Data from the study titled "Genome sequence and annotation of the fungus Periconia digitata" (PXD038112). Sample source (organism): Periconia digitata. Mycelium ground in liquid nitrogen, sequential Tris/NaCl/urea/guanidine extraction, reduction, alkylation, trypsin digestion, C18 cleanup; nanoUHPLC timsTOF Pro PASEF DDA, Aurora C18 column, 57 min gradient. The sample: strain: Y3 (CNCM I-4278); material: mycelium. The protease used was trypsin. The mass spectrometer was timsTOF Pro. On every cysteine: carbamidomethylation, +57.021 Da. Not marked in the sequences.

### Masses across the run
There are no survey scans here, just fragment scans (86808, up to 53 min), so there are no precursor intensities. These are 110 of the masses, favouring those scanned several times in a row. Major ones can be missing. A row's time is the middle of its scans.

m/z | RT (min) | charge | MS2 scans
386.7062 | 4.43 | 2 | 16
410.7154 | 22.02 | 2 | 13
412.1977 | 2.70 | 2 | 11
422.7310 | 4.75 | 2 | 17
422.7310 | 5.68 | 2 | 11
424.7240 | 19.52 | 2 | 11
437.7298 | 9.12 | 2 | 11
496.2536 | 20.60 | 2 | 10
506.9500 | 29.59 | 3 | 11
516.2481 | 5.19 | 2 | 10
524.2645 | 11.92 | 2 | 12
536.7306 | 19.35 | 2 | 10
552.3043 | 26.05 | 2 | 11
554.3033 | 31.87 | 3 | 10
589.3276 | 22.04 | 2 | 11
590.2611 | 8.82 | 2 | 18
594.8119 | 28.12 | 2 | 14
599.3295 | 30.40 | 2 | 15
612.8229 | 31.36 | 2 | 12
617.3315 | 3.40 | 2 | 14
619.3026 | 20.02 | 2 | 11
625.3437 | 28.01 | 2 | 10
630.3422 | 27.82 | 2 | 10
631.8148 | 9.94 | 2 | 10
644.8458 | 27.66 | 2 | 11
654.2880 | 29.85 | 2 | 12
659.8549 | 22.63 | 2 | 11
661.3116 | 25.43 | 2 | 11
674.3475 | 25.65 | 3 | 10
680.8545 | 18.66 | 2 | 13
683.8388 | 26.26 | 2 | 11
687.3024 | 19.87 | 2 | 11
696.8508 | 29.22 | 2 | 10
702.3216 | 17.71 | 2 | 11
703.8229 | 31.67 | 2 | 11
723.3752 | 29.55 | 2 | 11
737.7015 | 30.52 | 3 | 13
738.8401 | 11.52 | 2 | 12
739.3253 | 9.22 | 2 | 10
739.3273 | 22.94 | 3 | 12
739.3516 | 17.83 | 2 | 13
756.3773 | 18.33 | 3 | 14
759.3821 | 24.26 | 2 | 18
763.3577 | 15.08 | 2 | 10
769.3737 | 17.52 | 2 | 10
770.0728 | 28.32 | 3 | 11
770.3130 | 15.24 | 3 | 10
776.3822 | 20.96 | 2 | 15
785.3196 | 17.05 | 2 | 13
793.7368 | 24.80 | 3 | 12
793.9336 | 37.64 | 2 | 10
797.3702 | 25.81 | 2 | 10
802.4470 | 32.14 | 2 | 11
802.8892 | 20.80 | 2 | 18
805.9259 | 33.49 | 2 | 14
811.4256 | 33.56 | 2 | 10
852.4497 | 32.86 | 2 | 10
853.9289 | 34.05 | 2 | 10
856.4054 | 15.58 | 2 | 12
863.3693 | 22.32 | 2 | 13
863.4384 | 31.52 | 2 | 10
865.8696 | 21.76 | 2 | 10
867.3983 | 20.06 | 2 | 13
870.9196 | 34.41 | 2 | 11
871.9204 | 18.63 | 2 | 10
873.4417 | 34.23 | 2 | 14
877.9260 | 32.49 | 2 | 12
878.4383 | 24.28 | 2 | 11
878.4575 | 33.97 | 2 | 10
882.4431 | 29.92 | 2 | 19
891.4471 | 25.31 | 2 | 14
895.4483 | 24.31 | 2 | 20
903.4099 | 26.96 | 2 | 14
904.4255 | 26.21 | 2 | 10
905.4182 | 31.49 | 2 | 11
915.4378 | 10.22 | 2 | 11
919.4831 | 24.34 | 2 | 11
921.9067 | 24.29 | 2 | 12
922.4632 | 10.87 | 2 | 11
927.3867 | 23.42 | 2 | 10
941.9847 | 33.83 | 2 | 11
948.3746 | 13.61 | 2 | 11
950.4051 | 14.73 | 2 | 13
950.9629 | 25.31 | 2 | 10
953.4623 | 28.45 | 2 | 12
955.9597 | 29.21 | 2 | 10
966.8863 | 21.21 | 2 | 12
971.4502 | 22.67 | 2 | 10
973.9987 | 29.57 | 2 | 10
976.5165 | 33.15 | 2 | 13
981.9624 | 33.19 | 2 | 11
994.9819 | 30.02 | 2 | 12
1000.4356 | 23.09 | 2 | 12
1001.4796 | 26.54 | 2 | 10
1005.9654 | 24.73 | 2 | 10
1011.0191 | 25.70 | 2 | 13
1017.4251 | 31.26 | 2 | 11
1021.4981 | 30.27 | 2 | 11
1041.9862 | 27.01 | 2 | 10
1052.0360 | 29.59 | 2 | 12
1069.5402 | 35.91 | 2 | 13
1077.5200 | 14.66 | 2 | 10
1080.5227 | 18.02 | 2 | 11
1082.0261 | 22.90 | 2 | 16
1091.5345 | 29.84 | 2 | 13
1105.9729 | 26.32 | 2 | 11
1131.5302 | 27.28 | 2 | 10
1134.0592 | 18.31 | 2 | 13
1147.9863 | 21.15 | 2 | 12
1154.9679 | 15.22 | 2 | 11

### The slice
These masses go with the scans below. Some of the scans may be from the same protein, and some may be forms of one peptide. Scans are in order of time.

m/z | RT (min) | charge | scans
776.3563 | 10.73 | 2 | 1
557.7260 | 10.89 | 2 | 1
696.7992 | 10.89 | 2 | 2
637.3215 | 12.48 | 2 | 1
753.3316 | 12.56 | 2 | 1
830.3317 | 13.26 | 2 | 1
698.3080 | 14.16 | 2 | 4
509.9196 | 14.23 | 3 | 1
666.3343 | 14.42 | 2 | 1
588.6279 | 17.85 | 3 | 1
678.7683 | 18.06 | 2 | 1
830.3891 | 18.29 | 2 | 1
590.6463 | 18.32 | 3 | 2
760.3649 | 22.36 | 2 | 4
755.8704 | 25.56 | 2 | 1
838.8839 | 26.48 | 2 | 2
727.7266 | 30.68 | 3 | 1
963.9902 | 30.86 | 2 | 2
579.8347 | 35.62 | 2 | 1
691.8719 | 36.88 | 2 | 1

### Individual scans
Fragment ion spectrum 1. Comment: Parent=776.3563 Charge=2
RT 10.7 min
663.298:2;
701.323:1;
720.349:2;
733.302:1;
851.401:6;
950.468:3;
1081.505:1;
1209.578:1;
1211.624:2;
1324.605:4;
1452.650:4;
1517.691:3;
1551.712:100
ID: VQDQMVMNSTDKR
Match confidence: 99%
From: Uncharacterized protein (PDIGIT_LOCUS15512, A0A9W4XZE3)
Peak assignments: 851.401 is y7 | 950.468 is y8 | 1081.505 is y9 | 1209.578 is y10 | 1324.605 is y11 | 1452.650 is y12 | 701.323 is b6 | 1551.712 is precursor

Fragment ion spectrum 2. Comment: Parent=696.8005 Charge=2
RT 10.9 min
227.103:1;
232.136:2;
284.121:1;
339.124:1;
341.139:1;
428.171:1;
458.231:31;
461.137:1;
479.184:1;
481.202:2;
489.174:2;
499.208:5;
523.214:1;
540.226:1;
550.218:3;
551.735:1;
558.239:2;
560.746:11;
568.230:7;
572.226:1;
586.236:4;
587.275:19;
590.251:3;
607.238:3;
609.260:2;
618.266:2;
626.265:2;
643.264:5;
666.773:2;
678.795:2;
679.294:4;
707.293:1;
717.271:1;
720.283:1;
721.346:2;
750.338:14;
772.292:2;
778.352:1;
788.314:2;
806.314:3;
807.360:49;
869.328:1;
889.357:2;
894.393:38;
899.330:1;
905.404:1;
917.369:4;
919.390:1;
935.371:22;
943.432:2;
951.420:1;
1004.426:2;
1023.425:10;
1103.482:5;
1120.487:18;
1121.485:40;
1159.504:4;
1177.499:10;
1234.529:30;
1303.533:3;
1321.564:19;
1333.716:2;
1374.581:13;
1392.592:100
ID: ASGGPESGYEPEGR
Match confidence: 99%
From: Uncharacterized protein (PDIGIT_LOCUS15512, A0A9W4XZE3)
Peak assignments: 232.136 is y2 | 458.231 is y4 | 587.275 is y5 | 750.338 is y6 | 807.360 is y7 | 894.393 is y8 | 1023.425 is y9 | 1120.487 is y10 | 560.746 is y10(2+) | 1177.499 is y11 | 1234.529 is y12 | 1321.564 is y13 | 499.208 is b6 | 586.236 is b7 | 643.264 is b8 | 806.314 is b9 | 935.371 is b10 | 551.735 is y10-18(2+) | 1159.504 is y11-18 | 609.260 is y12-17(2+) | 1303.533 is y13-18 | 481.202 is b6-18 | 568.230 is b7-18 | 788.314 is b9-18 | 917.369 is b10-18 | 1392.592 is precursor | 227.103 is int(PE) | 284.121 is int(GPE)

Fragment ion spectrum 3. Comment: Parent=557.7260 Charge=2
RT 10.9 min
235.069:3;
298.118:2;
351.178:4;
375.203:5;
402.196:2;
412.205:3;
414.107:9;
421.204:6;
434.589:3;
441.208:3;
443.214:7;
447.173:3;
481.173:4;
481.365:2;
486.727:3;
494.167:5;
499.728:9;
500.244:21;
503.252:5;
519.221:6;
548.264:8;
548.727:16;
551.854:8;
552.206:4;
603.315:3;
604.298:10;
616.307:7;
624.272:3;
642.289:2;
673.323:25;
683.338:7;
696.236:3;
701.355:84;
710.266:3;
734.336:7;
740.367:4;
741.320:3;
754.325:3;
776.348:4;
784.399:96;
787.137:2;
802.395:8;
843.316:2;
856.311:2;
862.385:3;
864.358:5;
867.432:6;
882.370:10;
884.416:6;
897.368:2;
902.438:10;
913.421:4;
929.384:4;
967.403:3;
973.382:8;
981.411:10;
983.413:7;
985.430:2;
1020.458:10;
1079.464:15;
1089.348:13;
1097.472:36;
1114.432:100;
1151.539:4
ID: MTT[Phospho]PTQEAR
Match confidence: 95%
From: Uncharacterized protein (PDIGIT_LOCUS15512, A0A9W4XZE3)
Peak assignments: 375.203 is y3 | 503.252 is y4 | 604.298 is y5 | 701.355 is y6 | 351.178 is y6(2+) | 882.370 is y7 | 983.413 is y8 | 414.107 is b3 | 683.338 is y6-18 | 784.399 is y7-98 | 864.358 is y7-18 | 443.214 is y8-98(2+) | 642.289 is b6-98 | 548.727 is precursor-18(2+)

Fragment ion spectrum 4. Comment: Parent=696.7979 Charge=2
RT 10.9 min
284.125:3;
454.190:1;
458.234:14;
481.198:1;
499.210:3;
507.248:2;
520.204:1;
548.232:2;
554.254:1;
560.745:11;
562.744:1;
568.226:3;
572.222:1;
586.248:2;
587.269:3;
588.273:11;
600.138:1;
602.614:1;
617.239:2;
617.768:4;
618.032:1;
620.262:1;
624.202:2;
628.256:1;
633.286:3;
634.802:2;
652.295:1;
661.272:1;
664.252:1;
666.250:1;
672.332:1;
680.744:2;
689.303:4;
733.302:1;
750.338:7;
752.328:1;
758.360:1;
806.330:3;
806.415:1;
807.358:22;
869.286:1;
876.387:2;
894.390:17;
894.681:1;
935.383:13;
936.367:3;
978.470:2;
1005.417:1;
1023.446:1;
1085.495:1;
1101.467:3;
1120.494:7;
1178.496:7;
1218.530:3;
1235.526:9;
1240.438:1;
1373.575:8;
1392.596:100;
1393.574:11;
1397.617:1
The same precursor as scan 2 and at about the same time. Shared peaks include that scan's y4, y5, y6, y7, y8, y9, y10 and y10(2+).
ID: ASGGPESGYEPEGR
Match confidence: 99%
From: Uncharacterized protein (PDIGIT_LOCUS15512, A0A9W4XZE3)
Peak assignments: 458.234 is y4 | 587.269 is y5 | 750.338 is y6 | 807.358 is y7 | 894.390 is y8 | 1023.446 is y9 | 1120.494 is y10 | 560.745 is y10(2+) | 617.768 is y12(2+) | 499.210 is b6 | 586.248 is b7 | 806.330 is b9 | 935.383 is b10 | 733.302 is y6-17 | 876.387 is y8-18 | 1005.417 is y9-18 | 481.198 is b6-18 | 568.226 is b7-18 | 1392.596 is precursor | 284.125 is int(GPE)

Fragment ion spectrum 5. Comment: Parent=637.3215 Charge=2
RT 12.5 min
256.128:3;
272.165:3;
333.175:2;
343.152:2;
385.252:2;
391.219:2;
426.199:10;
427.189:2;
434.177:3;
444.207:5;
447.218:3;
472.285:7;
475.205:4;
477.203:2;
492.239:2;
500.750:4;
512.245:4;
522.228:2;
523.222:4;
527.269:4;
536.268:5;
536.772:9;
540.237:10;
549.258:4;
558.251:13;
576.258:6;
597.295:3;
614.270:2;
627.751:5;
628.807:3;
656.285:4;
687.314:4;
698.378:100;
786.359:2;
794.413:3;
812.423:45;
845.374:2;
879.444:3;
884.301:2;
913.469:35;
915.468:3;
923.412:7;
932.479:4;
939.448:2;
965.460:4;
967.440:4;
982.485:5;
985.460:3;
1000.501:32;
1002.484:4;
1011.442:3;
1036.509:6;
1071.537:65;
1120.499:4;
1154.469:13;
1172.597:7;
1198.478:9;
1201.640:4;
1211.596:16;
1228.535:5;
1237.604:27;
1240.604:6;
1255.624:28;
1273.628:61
ID: TTASTNPESLPR
Match confidence: 99%
From: Uncharacterized protein (PDIGIT_LOCUS15512, A0A9W4XZE3)
Peak assignments: 385.252 is y3 | 472.285 is y4 | 698.378 is y6 | 812.423 is y7 | 913.469 is y8 | 1000.501 is y9 | 500.750 is y9(2+) | 1071.537 is y10 | 536.268 is y10(2+) | 1172.597 is y11 | 576.258 is b6 | 794.413 is y7-18 | 982.485 is y9-18 | 492.239 is y9-17(2+) | 527.269 is y10-18(2+) | 256.128 is b3-18 | 444.207 is b5-18 | 558.251 is b6-18 | 656.285 is b7-17 | 628.807 is precursor-17(2+) | 1273.628 is precursor

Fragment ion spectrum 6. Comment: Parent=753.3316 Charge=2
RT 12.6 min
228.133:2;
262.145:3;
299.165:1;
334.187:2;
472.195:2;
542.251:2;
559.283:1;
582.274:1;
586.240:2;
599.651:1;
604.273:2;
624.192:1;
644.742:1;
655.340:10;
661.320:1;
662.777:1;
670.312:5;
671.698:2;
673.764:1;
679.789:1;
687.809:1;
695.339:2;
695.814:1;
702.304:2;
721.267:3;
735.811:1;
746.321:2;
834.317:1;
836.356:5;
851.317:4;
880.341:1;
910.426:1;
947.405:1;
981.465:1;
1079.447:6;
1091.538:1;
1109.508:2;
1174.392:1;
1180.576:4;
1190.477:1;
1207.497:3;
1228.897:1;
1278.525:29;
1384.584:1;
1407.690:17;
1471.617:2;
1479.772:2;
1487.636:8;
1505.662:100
ID: NIAQDQT[Phospho]PPQASR
Match confidence: 99%
From: Uncharacterized protein (PDIGIT_LOCUS15512, A0A9W4XZE3)
Peak assignments: 262.145 is y2 | 655.340 is y6 | 836.356 is y7 | 1079.447 is y9 | 1207.497 is y10 | 1278.525 is y11 | 228.133 is b2 | 299.165 is b3 | 542.251 is b5 | 670.312 is b6 | 851.317 is b7 | 947.405 is y8-17 | 981.465 is y9-98 | 1109.508 is y10-98 | 1190.477 is y10-17 | 1180.576 is y11-98 | 687.809 is y12-17(2+) | 834.317 is b7-17 | 1505.662 is precursor

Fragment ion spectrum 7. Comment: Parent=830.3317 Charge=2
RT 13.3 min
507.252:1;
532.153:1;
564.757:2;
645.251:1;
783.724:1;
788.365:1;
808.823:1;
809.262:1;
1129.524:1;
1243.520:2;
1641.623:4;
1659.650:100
ID: DDGEDPQDFTNHGGR
Match confidence: 40%
From: Probable cytosolic iron-sulfur protein assembly protein 1 (CIA1, A0A9W4XNA5), if the peptide is right
Peak assignments: 788.365 is y7 | 564.757 is y10(2+) | 532.153 is b5

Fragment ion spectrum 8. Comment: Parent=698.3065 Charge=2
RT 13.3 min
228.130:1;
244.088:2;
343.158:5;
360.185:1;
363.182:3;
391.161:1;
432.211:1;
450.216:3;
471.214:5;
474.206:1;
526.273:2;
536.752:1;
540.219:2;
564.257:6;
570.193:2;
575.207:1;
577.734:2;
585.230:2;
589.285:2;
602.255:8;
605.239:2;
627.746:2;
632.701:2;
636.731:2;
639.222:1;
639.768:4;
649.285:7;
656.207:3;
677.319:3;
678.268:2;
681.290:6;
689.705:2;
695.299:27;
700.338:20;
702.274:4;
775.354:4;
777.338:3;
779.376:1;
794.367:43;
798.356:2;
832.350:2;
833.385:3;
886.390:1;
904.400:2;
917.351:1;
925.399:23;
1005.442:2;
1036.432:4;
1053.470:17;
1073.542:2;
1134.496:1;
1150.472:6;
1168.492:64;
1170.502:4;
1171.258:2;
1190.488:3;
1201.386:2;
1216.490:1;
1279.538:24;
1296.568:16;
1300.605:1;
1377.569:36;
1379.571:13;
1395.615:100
Compared with scan 1, the neutral mass is about 156.10 Da lighter. Shifted by that mass: scan 1's y7 to 695.299 (y6 here), y8 to 794.367 (y7 here), y9 to 925.399 (y8 here), y10 to 1053.470 (y9 here), y11 to 1168.492 (y10 here).
ID: VQDQMVMNSTDK
Match confidence: 99%
From: Uncharacterized protein (PDIGIT_LOCUS15512, A0A9W4XZE3)
Peak assignments: 363.182 is y3 | 450.216 is y4 | 564.257 is y5 | 695.299 is y6 | 794.367 is y7 | 925.399 is y8 | 1053.470 is y9 | 1168.492 is y10 | 1296.568 is y11 | 228.130 is b2 | 343.158 is b3 | 471.214 is b4 | 602.255 is b5 | 832.350 is b7 | 1134.496 is b10 | 432.211 is y4-18 | 678.268 is y6-17 | 777.338 is y7-17 | 1036.432 is y9-17 | 1150.472 is y10-18 | 1279.538 is y11-17 | 639.768 is y11-18(2+) | 585.230 is b5-17 | 1395.615 is precursor

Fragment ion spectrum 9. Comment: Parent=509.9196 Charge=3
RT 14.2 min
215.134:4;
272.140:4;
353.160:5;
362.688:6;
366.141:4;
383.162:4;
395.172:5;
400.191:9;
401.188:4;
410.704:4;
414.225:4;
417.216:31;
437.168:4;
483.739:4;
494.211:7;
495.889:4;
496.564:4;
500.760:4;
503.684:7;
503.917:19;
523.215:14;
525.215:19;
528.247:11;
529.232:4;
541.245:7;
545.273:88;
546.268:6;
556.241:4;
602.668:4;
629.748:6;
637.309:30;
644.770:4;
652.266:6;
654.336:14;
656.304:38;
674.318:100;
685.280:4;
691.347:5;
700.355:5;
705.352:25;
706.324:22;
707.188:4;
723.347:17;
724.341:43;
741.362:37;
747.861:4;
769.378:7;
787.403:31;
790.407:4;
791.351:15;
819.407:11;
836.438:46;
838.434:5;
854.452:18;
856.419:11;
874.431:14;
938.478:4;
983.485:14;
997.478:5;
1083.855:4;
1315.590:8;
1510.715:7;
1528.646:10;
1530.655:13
ID: QFHQLSLEQQNR
Match confidence: 99%
From: Uncharacterized protein (PDIGIT_LOCUS15512, A0A9W4XZE3)
Peak assignments: 417.216 is y3 | 545.273 is y4 | 674.318 is y5 | 787.403 is y6 | 874.431 is y7 | 700.355 is y11(2+) | 541.245 is b4 | 654.336 is b5 | 741.362 is b6 | 854.452 is b7 | 983.485 is b8 | 272.140 is y2-17 | 400.191 is y3-17 | 528.247 is y4-17 | 656.304 is y5-18 | 769.378 is y6-18 | 856.419 is y7-18 | 691.347 is y11-18(2+) | 395.172 is b3-18 | 637.309 is b5-17 | 723.347 is b6-18 | 724.341 is b6-17 | 836.438 is b7-18 | 483.739 is b8-17(2+) | 503.917 is precursor-18(3+)

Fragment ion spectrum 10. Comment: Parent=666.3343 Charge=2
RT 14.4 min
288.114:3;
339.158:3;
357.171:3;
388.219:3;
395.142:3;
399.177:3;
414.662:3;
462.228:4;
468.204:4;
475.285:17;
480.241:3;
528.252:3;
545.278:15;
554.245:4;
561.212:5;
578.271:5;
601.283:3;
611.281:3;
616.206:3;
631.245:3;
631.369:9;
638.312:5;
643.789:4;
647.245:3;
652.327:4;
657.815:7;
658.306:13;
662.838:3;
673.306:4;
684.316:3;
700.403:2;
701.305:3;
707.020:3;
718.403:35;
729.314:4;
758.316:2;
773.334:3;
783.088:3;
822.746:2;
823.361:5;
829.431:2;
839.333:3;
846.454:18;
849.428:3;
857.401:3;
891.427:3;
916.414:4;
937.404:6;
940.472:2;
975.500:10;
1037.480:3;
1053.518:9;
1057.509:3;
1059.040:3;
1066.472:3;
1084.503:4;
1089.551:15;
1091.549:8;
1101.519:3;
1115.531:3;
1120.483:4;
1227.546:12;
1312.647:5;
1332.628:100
ID: ELNEQSGVSAVAK
Match confidence: 99%
From: Probable cytosolic iron-sulfur protein assembly protein 1 (CIA1, A0A9W4XNA5)
Peak assignments: 475.285 is y5 | 631.369 is y7 | 718.403 is y8 | 846.454 is y9 | 975.500 is y10 | 1089.551 is y11 | 545.278 is y11(2+) | 357.171 is b3 | 701.305 is b6 | 758.316 is b7 | 857.401 is b8 | 700.403 is y8-18 | 829.431 is y9-17 | 339.158 is b3-18 | 468.204 is b4-18 | 673.306 is a6 | 657.815 is precursor-17(2+)

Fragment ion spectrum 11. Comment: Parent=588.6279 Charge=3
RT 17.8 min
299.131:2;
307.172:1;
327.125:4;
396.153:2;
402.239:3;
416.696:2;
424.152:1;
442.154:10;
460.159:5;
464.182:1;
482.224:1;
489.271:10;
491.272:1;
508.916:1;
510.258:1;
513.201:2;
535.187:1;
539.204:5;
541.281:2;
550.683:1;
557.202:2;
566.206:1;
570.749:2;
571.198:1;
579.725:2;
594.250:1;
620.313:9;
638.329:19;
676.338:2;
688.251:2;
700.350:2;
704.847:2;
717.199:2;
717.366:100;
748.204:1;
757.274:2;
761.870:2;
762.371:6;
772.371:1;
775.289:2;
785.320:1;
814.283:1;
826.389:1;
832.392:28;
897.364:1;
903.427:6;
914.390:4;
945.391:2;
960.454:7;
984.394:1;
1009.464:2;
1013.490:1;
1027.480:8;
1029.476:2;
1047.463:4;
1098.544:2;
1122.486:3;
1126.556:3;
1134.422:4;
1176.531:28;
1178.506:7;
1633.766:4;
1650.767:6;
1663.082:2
ID: IQDLHSGFEVPQTHR
Match confidence: 90%
From: Uncharacterized protein (PDIGIT_LOCUS15512, A0A9W4XZE3)
Peak assignments: 541.281 is y4 | 638.329 is y5 | 761.870 is y13(2+) | 1650.767 is y14 | 1027.480 is b9 | 1126.556 is b10 | 676.338 is b12(2+) | 1633.766 is y14-17 | 1009.464 is b9-18
Further peaks fit a co-eluting peptide: ESGADPMSGIGR/2 at m/z 588.76, with 620.313 is y6 | 717.366 is y7 | 775.289 is b8 | 832.392 is y8 | 903.427 is y9 | 945.391 is b10 | 960.454 is y10

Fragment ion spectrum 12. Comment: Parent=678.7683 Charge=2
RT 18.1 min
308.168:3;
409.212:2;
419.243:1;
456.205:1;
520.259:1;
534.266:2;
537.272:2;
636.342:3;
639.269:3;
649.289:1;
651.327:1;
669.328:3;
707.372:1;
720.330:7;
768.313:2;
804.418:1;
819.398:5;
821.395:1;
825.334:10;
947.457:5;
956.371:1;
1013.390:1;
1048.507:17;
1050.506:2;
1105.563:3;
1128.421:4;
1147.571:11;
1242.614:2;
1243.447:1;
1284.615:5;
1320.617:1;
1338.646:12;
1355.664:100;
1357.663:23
ID: LDDGMGEYDDAR
Match confidence: 90%
From: Uncharacterized protein (PDIGIT_LOCUS15512, A0A9W4XZE3)
Peak assignments: 639.269 is y5 | 768.313 is y6 | 825.334 is y7 | 956.371 is y8 | 1013.390 is y9 | 1128.421 is y10 | 1243.447 is y11

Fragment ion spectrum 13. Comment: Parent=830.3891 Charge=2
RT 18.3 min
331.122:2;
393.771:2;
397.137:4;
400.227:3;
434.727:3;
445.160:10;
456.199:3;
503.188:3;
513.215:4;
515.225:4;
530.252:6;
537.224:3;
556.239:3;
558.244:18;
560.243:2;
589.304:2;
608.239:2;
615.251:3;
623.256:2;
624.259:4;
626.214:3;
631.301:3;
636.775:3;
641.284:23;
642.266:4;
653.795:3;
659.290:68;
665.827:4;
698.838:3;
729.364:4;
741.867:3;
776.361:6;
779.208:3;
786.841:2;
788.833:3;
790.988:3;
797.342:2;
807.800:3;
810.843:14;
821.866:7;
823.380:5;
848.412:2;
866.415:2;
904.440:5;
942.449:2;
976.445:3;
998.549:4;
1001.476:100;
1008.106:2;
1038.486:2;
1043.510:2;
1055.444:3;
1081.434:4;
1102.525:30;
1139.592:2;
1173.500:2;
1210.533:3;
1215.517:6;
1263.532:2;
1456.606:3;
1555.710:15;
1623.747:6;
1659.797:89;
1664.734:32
ID: DSQNLTPGAGMTSPQR
Match confidence: 99%
From: Uncharacterized protein (PDIGIT_LOCUS15512, A0A9W4XZE3)
Peak assignments: 400.227 is y3 | 776.361 is y7 | 904.440 is y9 | 1001.476 is y10 | 1102.525 is y11 | 729.364 is y14(2+) | 331.122 is b3 | 445.160 is b4 | 558.244 is b5 | 659.290 is b6 | 1173.500 is b12 | 641.284 is b6-18 | 642.266 is b6-17 | 866.415 is b9-18 | 1055.444 is b11-17 | 530.252 is a5 | 631.301 is a6 | 821.866 is precursor-17(2+) | 515.225 is int(PGAGMT)

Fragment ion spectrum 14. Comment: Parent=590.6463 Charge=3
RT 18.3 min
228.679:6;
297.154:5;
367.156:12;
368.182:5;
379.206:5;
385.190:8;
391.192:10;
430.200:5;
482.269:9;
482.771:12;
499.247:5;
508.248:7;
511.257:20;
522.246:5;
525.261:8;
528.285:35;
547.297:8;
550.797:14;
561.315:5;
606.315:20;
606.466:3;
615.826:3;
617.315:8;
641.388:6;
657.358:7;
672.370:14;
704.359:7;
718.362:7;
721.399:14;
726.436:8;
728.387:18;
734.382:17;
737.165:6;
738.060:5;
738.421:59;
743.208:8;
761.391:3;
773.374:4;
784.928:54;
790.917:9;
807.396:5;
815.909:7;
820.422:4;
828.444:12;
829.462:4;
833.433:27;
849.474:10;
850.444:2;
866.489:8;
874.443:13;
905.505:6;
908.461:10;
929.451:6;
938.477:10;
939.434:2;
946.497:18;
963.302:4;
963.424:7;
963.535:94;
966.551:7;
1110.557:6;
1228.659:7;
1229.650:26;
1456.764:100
ID: NSLNLQHPQPLPGQAR
Match confidence: 99%
From: Uncharacterized protein (PDIGIT_LOCUS15512, A0A9W4XZE3)
Peak assignments: 528.285 is y5 | 738.421 is y7 | 866.489 is y8 | 963.535 is y9 | 482.269 is y9(2+) | 550.797 is y10(2+) | 1228.659 is y11 | 728.387 is y13(2+) | 784.928 is y14(2+) | 828.444 is y15(2+) | 807.396 is b7 | 511.257 is y5-17 | 721.399 is y7-17 | 946.497 is y9-17 | 606.315 is y11-17(2+) | 297.154 is b3-18 | 525.261 is b5-17 | 508.248 is b9-17(2+) | 379.206 is int(LQH)

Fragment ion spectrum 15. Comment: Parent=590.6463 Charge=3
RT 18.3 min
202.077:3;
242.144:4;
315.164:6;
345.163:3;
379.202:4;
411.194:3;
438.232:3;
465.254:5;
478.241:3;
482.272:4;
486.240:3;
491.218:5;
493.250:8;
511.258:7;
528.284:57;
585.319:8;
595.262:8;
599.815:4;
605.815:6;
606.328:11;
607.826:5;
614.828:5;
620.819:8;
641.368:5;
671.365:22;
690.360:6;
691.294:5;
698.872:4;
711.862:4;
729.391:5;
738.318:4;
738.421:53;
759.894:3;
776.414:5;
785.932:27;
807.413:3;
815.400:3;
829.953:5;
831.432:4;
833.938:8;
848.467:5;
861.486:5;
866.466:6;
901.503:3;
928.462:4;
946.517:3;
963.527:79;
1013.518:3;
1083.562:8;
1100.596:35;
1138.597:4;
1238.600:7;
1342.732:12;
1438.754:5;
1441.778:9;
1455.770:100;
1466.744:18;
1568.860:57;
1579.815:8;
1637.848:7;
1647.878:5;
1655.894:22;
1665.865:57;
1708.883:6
Same precursor as scan 14 and at about the same time. Recurring here: scan 14's b7, y5, y7, y9 and y9(2+).
ID: NSLNLQHPQPLPGQAR
Match confidence: 99%
From: Uncharacterized protein (PDIGIT_LOCUS15512, A0A9W4XZE3)
Peak assignments: 528.284 is y5 | 641.368 is y6 | 738.421 is y7 | 866.466 is y8 | 963.527 is y9 | 482.272 is y9(2+) | 1100.596 is y10 | 614.828 is y11(2+) | 671.365 is y12(2+) | 1455.770 is y13 | 1568.860 is y14 | 1655.894 is y15 | 315.164 is b3 | 807.413 is b7 | 698.872 is b13(2+) | 511.258 is y5-17 | 946.517 is y9-17 | 1083.562 is y10-17 | 606.328 is y11-17(2+) | 1438.754 is y13-17 | 776.414 is y14-17(2+) | 1637.848 is y15-18 | 411.194 is b4-18 | 690.360 is b13-17(2+) | 493.250 is int(NLQH)

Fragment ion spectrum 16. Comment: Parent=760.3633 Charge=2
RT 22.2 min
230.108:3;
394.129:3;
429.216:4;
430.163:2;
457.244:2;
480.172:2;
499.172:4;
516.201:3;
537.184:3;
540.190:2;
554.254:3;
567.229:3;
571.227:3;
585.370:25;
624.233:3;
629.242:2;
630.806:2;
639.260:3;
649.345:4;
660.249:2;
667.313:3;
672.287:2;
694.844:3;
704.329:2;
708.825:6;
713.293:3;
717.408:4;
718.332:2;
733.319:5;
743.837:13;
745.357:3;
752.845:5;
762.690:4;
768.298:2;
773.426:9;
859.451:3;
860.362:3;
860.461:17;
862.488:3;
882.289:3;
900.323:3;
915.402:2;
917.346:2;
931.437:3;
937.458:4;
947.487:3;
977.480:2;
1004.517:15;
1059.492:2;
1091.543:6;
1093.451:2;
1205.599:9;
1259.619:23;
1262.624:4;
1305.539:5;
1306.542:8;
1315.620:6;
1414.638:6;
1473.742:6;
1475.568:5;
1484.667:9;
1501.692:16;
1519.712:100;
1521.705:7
ID: EGQNSGSSGMPSIIR
Match confidence: 99%
From: Probable cytosolic iron-sulfur protein assembly protein 1 (CIA1, A0A9W4XNA5)
Peak assignments: 585.370 is y5 | 773.426 is y7 | 860.461 is y8 | 947.487 is y9 | 1004.517 is y10 | 1091.543 is y11 | 1205.599 is y12 | 667.313 is y13(2+) | 516.201 is b5 | 660.249 is b7 | 1315.620 is y13-18 | 499.172 is b5-17 | 917.346 is b10-18 | 1519.712 is precursor | 429.216 is int(MPSI)

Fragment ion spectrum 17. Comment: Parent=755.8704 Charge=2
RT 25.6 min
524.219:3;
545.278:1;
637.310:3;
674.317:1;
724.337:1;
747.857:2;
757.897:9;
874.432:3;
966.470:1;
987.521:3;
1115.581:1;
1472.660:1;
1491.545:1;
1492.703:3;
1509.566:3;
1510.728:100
Compared with scan 9, this peptide measures about 17.01 Da lighter. Shared peaks include that scan's y4, y5 and y7. Shifted by that mass: scan 9's b5 to 637.310, b6 to 724.337, b8 to 966.470.
ID: [Gln->pyro-Glu]-QFHQLSLEQQNR
Match confidence: 90%
From: Uncharacterized protein (PDIGIT_LOCUS15512, A0A9W4XZE3)
Peak assignments: 545.278 is y4 | 674.317 is y5 | 874.432 is y7 | 987.521 is y8 | 1115.581 is y9 | 524.219 is b4 | 637.310 is b5 | 724.337 is b6 | 966.470 is b8 | 1510.728 is precursor

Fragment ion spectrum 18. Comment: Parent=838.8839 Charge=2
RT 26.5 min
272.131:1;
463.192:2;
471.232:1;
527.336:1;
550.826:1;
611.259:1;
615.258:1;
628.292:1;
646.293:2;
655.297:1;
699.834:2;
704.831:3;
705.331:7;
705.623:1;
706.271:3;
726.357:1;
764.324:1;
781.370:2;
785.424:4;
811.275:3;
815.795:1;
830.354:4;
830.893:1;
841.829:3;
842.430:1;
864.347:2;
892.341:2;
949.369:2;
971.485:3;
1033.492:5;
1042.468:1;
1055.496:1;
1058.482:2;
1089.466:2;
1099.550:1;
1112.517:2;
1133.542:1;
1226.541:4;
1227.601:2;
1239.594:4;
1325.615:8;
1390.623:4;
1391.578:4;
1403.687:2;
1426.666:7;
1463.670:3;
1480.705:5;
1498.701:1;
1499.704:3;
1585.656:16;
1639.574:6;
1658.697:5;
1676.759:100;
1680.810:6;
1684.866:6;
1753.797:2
ID: SPDYDQWGSNPALAR
Match confidence: 65%
From: Uncharacterized protein (PDIGIT_LOCUS15512, A0A9W4XZE3), if the peptide is right
Peak assignments: 527.336 is y5 | 785.424 is y8 | 1099.550 is y10 | 706.271 is b6 | 892.341 is b7 | 949.369 is b8 | 864.347 is a7 | 1676.759 is precursor

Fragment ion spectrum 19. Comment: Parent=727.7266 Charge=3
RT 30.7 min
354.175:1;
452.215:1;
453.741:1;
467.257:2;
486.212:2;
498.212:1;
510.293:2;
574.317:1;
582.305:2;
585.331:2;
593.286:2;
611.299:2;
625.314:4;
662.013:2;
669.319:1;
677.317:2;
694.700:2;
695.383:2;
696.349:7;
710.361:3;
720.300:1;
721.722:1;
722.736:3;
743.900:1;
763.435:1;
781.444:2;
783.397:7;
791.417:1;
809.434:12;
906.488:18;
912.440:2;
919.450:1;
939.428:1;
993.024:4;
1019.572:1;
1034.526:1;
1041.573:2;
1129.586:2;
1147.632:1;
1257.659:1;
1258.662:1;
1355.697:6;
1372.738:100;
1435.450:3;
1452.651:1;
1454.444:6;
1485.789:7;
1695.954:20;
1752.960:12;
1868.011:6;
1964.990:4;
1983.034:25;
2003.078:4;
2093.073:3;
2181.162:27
ID: VVDDGPLIPQQLPLAGHGQAR
Match confidence: 99%
From: Uncharacterized protein (PDIGIT_LOCUS15512, A0A9W4XZE3)
Peak assignments: 625.314 is y6 | 453.741 is y9(2+) | 1019.572 is y10 | 510.293 is y10(2+) | 1147.632 is y11 | 574.317 is y11(2+) | 1695.954 is y16 | 1752.960 is y17 | 1868.011 is y18 | 1983.034 is y19 | 1041.573 is y20(2+) | 694.700 is y20(3+) | 486.212 is b5 | 696.349 is b7 | 809.434 is b8 | 906.488 is b9 | 1034.526 is b10 | 1372.738 is b13 | 1964.990 is y19-18 | 791.417 is b8-18 | 1257.659 is b12-18 | 1258.662 is b12-17 | 1355.697 is b13-17 | 781.444 is a8 | 721.722 is precursor-18(3+) | 2181.162 is precursor | 354.175 is int(PQQ) | 467.257 is int(IPQQ)

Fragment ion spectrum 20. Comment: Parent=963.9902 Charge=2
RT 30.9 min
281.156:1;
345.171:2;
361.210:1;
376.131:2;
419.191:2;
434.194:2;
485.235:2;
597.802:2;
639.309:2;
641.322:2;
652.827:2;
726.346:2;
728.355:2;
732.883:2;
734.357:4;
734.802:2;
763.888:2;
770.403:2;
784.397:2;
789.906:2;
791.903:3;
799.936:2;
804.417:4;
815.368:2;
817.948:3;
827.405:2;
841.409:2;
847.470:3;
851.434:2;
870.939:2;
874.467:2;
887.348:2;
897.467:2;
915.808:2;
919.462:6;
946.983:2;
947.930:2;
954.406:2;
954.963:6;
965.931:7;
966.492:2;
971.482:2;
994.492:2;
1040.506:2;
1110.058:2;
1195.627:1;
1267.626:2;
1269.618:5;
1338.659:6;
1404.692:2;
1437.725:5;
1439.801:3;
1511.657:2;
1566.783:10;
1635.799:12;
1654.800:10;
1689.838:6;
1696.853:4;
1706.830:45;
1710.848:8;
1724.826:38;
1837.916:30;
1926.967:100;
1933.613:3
ID: VGSTPEYVHTPVAVESAIA
Match confidence: 80%
From: Uncharacterized protein (PDIGIT_LOCUS15512, A0A9W4XZE3), if the peptide is right
Peak assignments: 361.210 is y4 | 791.903 is y15(2+) | 345.171 is b4 | 1267.626 is b12 | 1338.659 is b13 | 1437.725 is b14 | 1566.783 is b15 | 827.405 is b16(2+) | 1724.826 is b17 | 1837.916 is b18 | 919.462 is b18(2+) | 1635.799 is b16-18 | 1706.830 is b17-18 | 1926.967 is precursor

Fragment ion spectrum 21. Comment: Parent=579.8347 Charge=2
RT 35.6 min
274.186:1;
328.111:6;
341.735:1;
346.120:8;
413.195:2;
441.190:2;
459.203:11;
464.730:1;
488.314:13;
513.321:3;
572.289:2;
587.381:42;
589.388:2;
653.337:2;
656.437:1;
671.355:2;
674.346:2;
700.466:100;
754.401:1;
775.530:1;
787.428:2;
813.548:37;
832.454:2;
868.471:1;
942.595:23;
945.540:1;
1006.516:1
ID: DTEILVTLVR
Match confidence: 99%
From: Uncharacterized protein (PDIGIT_LOCUS15512, A0A9W4XZE3)
Peak assignments: 274.186 is y2 | 488.314 is y4 | 587.381 is y5 | 700.466 is y6 | 813.548 is y7 | 942.595 is y8 | 346.120 is b3 | 459.203 is b4 | 572.289 is b5 | 671.355 is b6 | 341.735 is y6-18(2+) | 513.321 is y9-18(2+) | 328.111 is b3-18 | 441.190 is b4-18 | 653.337 is b6-18 | 754.401 is b7-18

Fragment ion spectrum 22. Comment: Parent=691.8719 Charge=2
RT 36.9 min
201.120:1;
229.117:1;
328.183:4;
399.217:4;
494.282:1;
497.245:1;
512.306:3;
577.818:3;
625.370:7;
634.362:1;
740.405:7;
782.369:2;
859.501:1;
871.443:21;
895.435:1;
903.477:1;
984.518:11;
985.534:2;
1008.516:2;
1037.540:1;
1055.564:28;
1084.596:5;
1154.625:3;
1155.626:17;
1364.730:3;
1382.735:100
ID: DIVALMDHLTVR
Match confidence: 99%
From: Uncharacterized protein (PDIGIT_LOCUS15512, A0A9W4XZE3)
Peak assignments: 625.370 is y5 | 740.405 is y6 | 871.443 is y7 | 984.518 is y8 | 1055.564 is y9 | 1154.625 is y10 | 577.818 is y10(2+) | 634.362 is y11(2+) | 229.117 is b2 | 328.183 is b3 | 399.217 is b4 | 512.306 is b5 | 895.435 is b8 | 1008.516 is b9 | 1037.540 is y9-18 | 201.120 is a2 | 1382.735 is precursor

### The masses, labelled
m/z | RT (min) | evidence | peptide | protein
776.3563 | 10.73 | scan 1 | VQDQMVMNSTDKR | Uncharacterized protein (A0A9W4XZE3)
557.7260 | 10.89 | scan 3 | MTT[Phospho]PTQEAR | Uncharacterized protein (A0A9W4XZE3)
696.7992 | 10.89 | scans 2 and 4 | ASGGPESGYEPEGR | Uncharacterized protein (A0A9W4XZE3)
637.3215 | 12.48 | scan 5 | TTASTNPESLPR | Uncharacterized protein (A0A9W4XZE3)
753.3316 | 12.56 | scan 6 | NIAQDQT[Phospho]PPQASR | Uncharacterized protein (A0A9W4XZE3)
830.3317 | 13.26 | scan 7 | DDGEDPQDFTNHGGR (only a guess) | CIA1, if the peptide is right
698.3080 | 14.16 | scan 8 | VQDQMVMNSTDK | Uncharacterized protein (A0A9W4XZE3)
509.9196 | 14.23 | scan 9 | QFHQLSLEQQNR | Uncharacterized protein (A0A9W4XZE3)
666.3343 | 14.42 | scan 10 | ELNEQSGVSAVAK | CIA1
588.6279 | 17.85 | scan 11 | IQDLHSGFEVPQTHR | Uncharacterized protein (A0A9W4XZE3)
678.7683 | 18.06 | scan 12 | LDDGMGEYDDAR | Uncharacterized protein (A0A9W4XZE3)
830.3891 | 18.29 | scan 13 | DSQNLTPGAGMTSPQR | Uncharacterized protein (A0A9W4XZE3)
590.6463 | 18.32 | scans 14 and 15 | NSLNLQHPQPLPGQAR | Uncharacterized protein (A0A9W4XZE3)
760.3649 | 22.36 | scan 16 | EGQNSGSSGMPSIIR | CIA1
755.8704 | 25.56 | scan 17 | [Gln->pyro-Glu]-QFHQLSLEQQNR | Uncharacterized protein (A0A9W4XZE3)
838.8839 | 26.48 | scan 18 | SPDYDQWGSNPALAR (uncertain) | Uncharacterized protein (A0A9W4XZE3), if the peptide is right
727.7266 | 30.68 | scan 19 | VVDDGPLIPQQLPLAGHGQAR | Uncharacterized protein (A0A9W4XZE3)
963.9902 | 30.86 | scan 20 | VGSTPEYVHTPVAVESAIA (uncertain) | Uncharacterized protein (A0A9W4XZE3), if the peptide is right
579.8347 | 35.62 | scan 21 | DTEILVTLVR | Uncharacterized protein (A0A9W4XZE3)
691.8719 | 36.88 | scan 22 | DIVALMDHLTVR | Uncharacterized protein (A0A9W4XZE3)

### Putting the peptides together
- Scans 1, 2, 3, 4, 5, 6, 8, 9, 11, 12, 13, 14, 15, 17, 19, 21 and 22: 14 peptides of Uncharacterized protein (PDIGIT_LOCUS15512, A0A9W4XZE3). These scans cover residues 1056-1067, 1107-1118, 1126-1135, 1153-1165, 1239-1250, 1262-1275, 1296-1310, 1333-1341, 1343-1355, 1390-1401, 1476-1491, 1554-1574 and 1618-1633 of its 1682 residues. Scans 18 and 20 may belong here too.
- Scans 10 and 16: 2 peptides of Probable cytosolic iron-sulfur protein assembly protein 1 (CIA1, A0A9W4XNA5). These scans cover residues 290-304 and 420-432 of its 438 residues. Scan 7 may belong here too.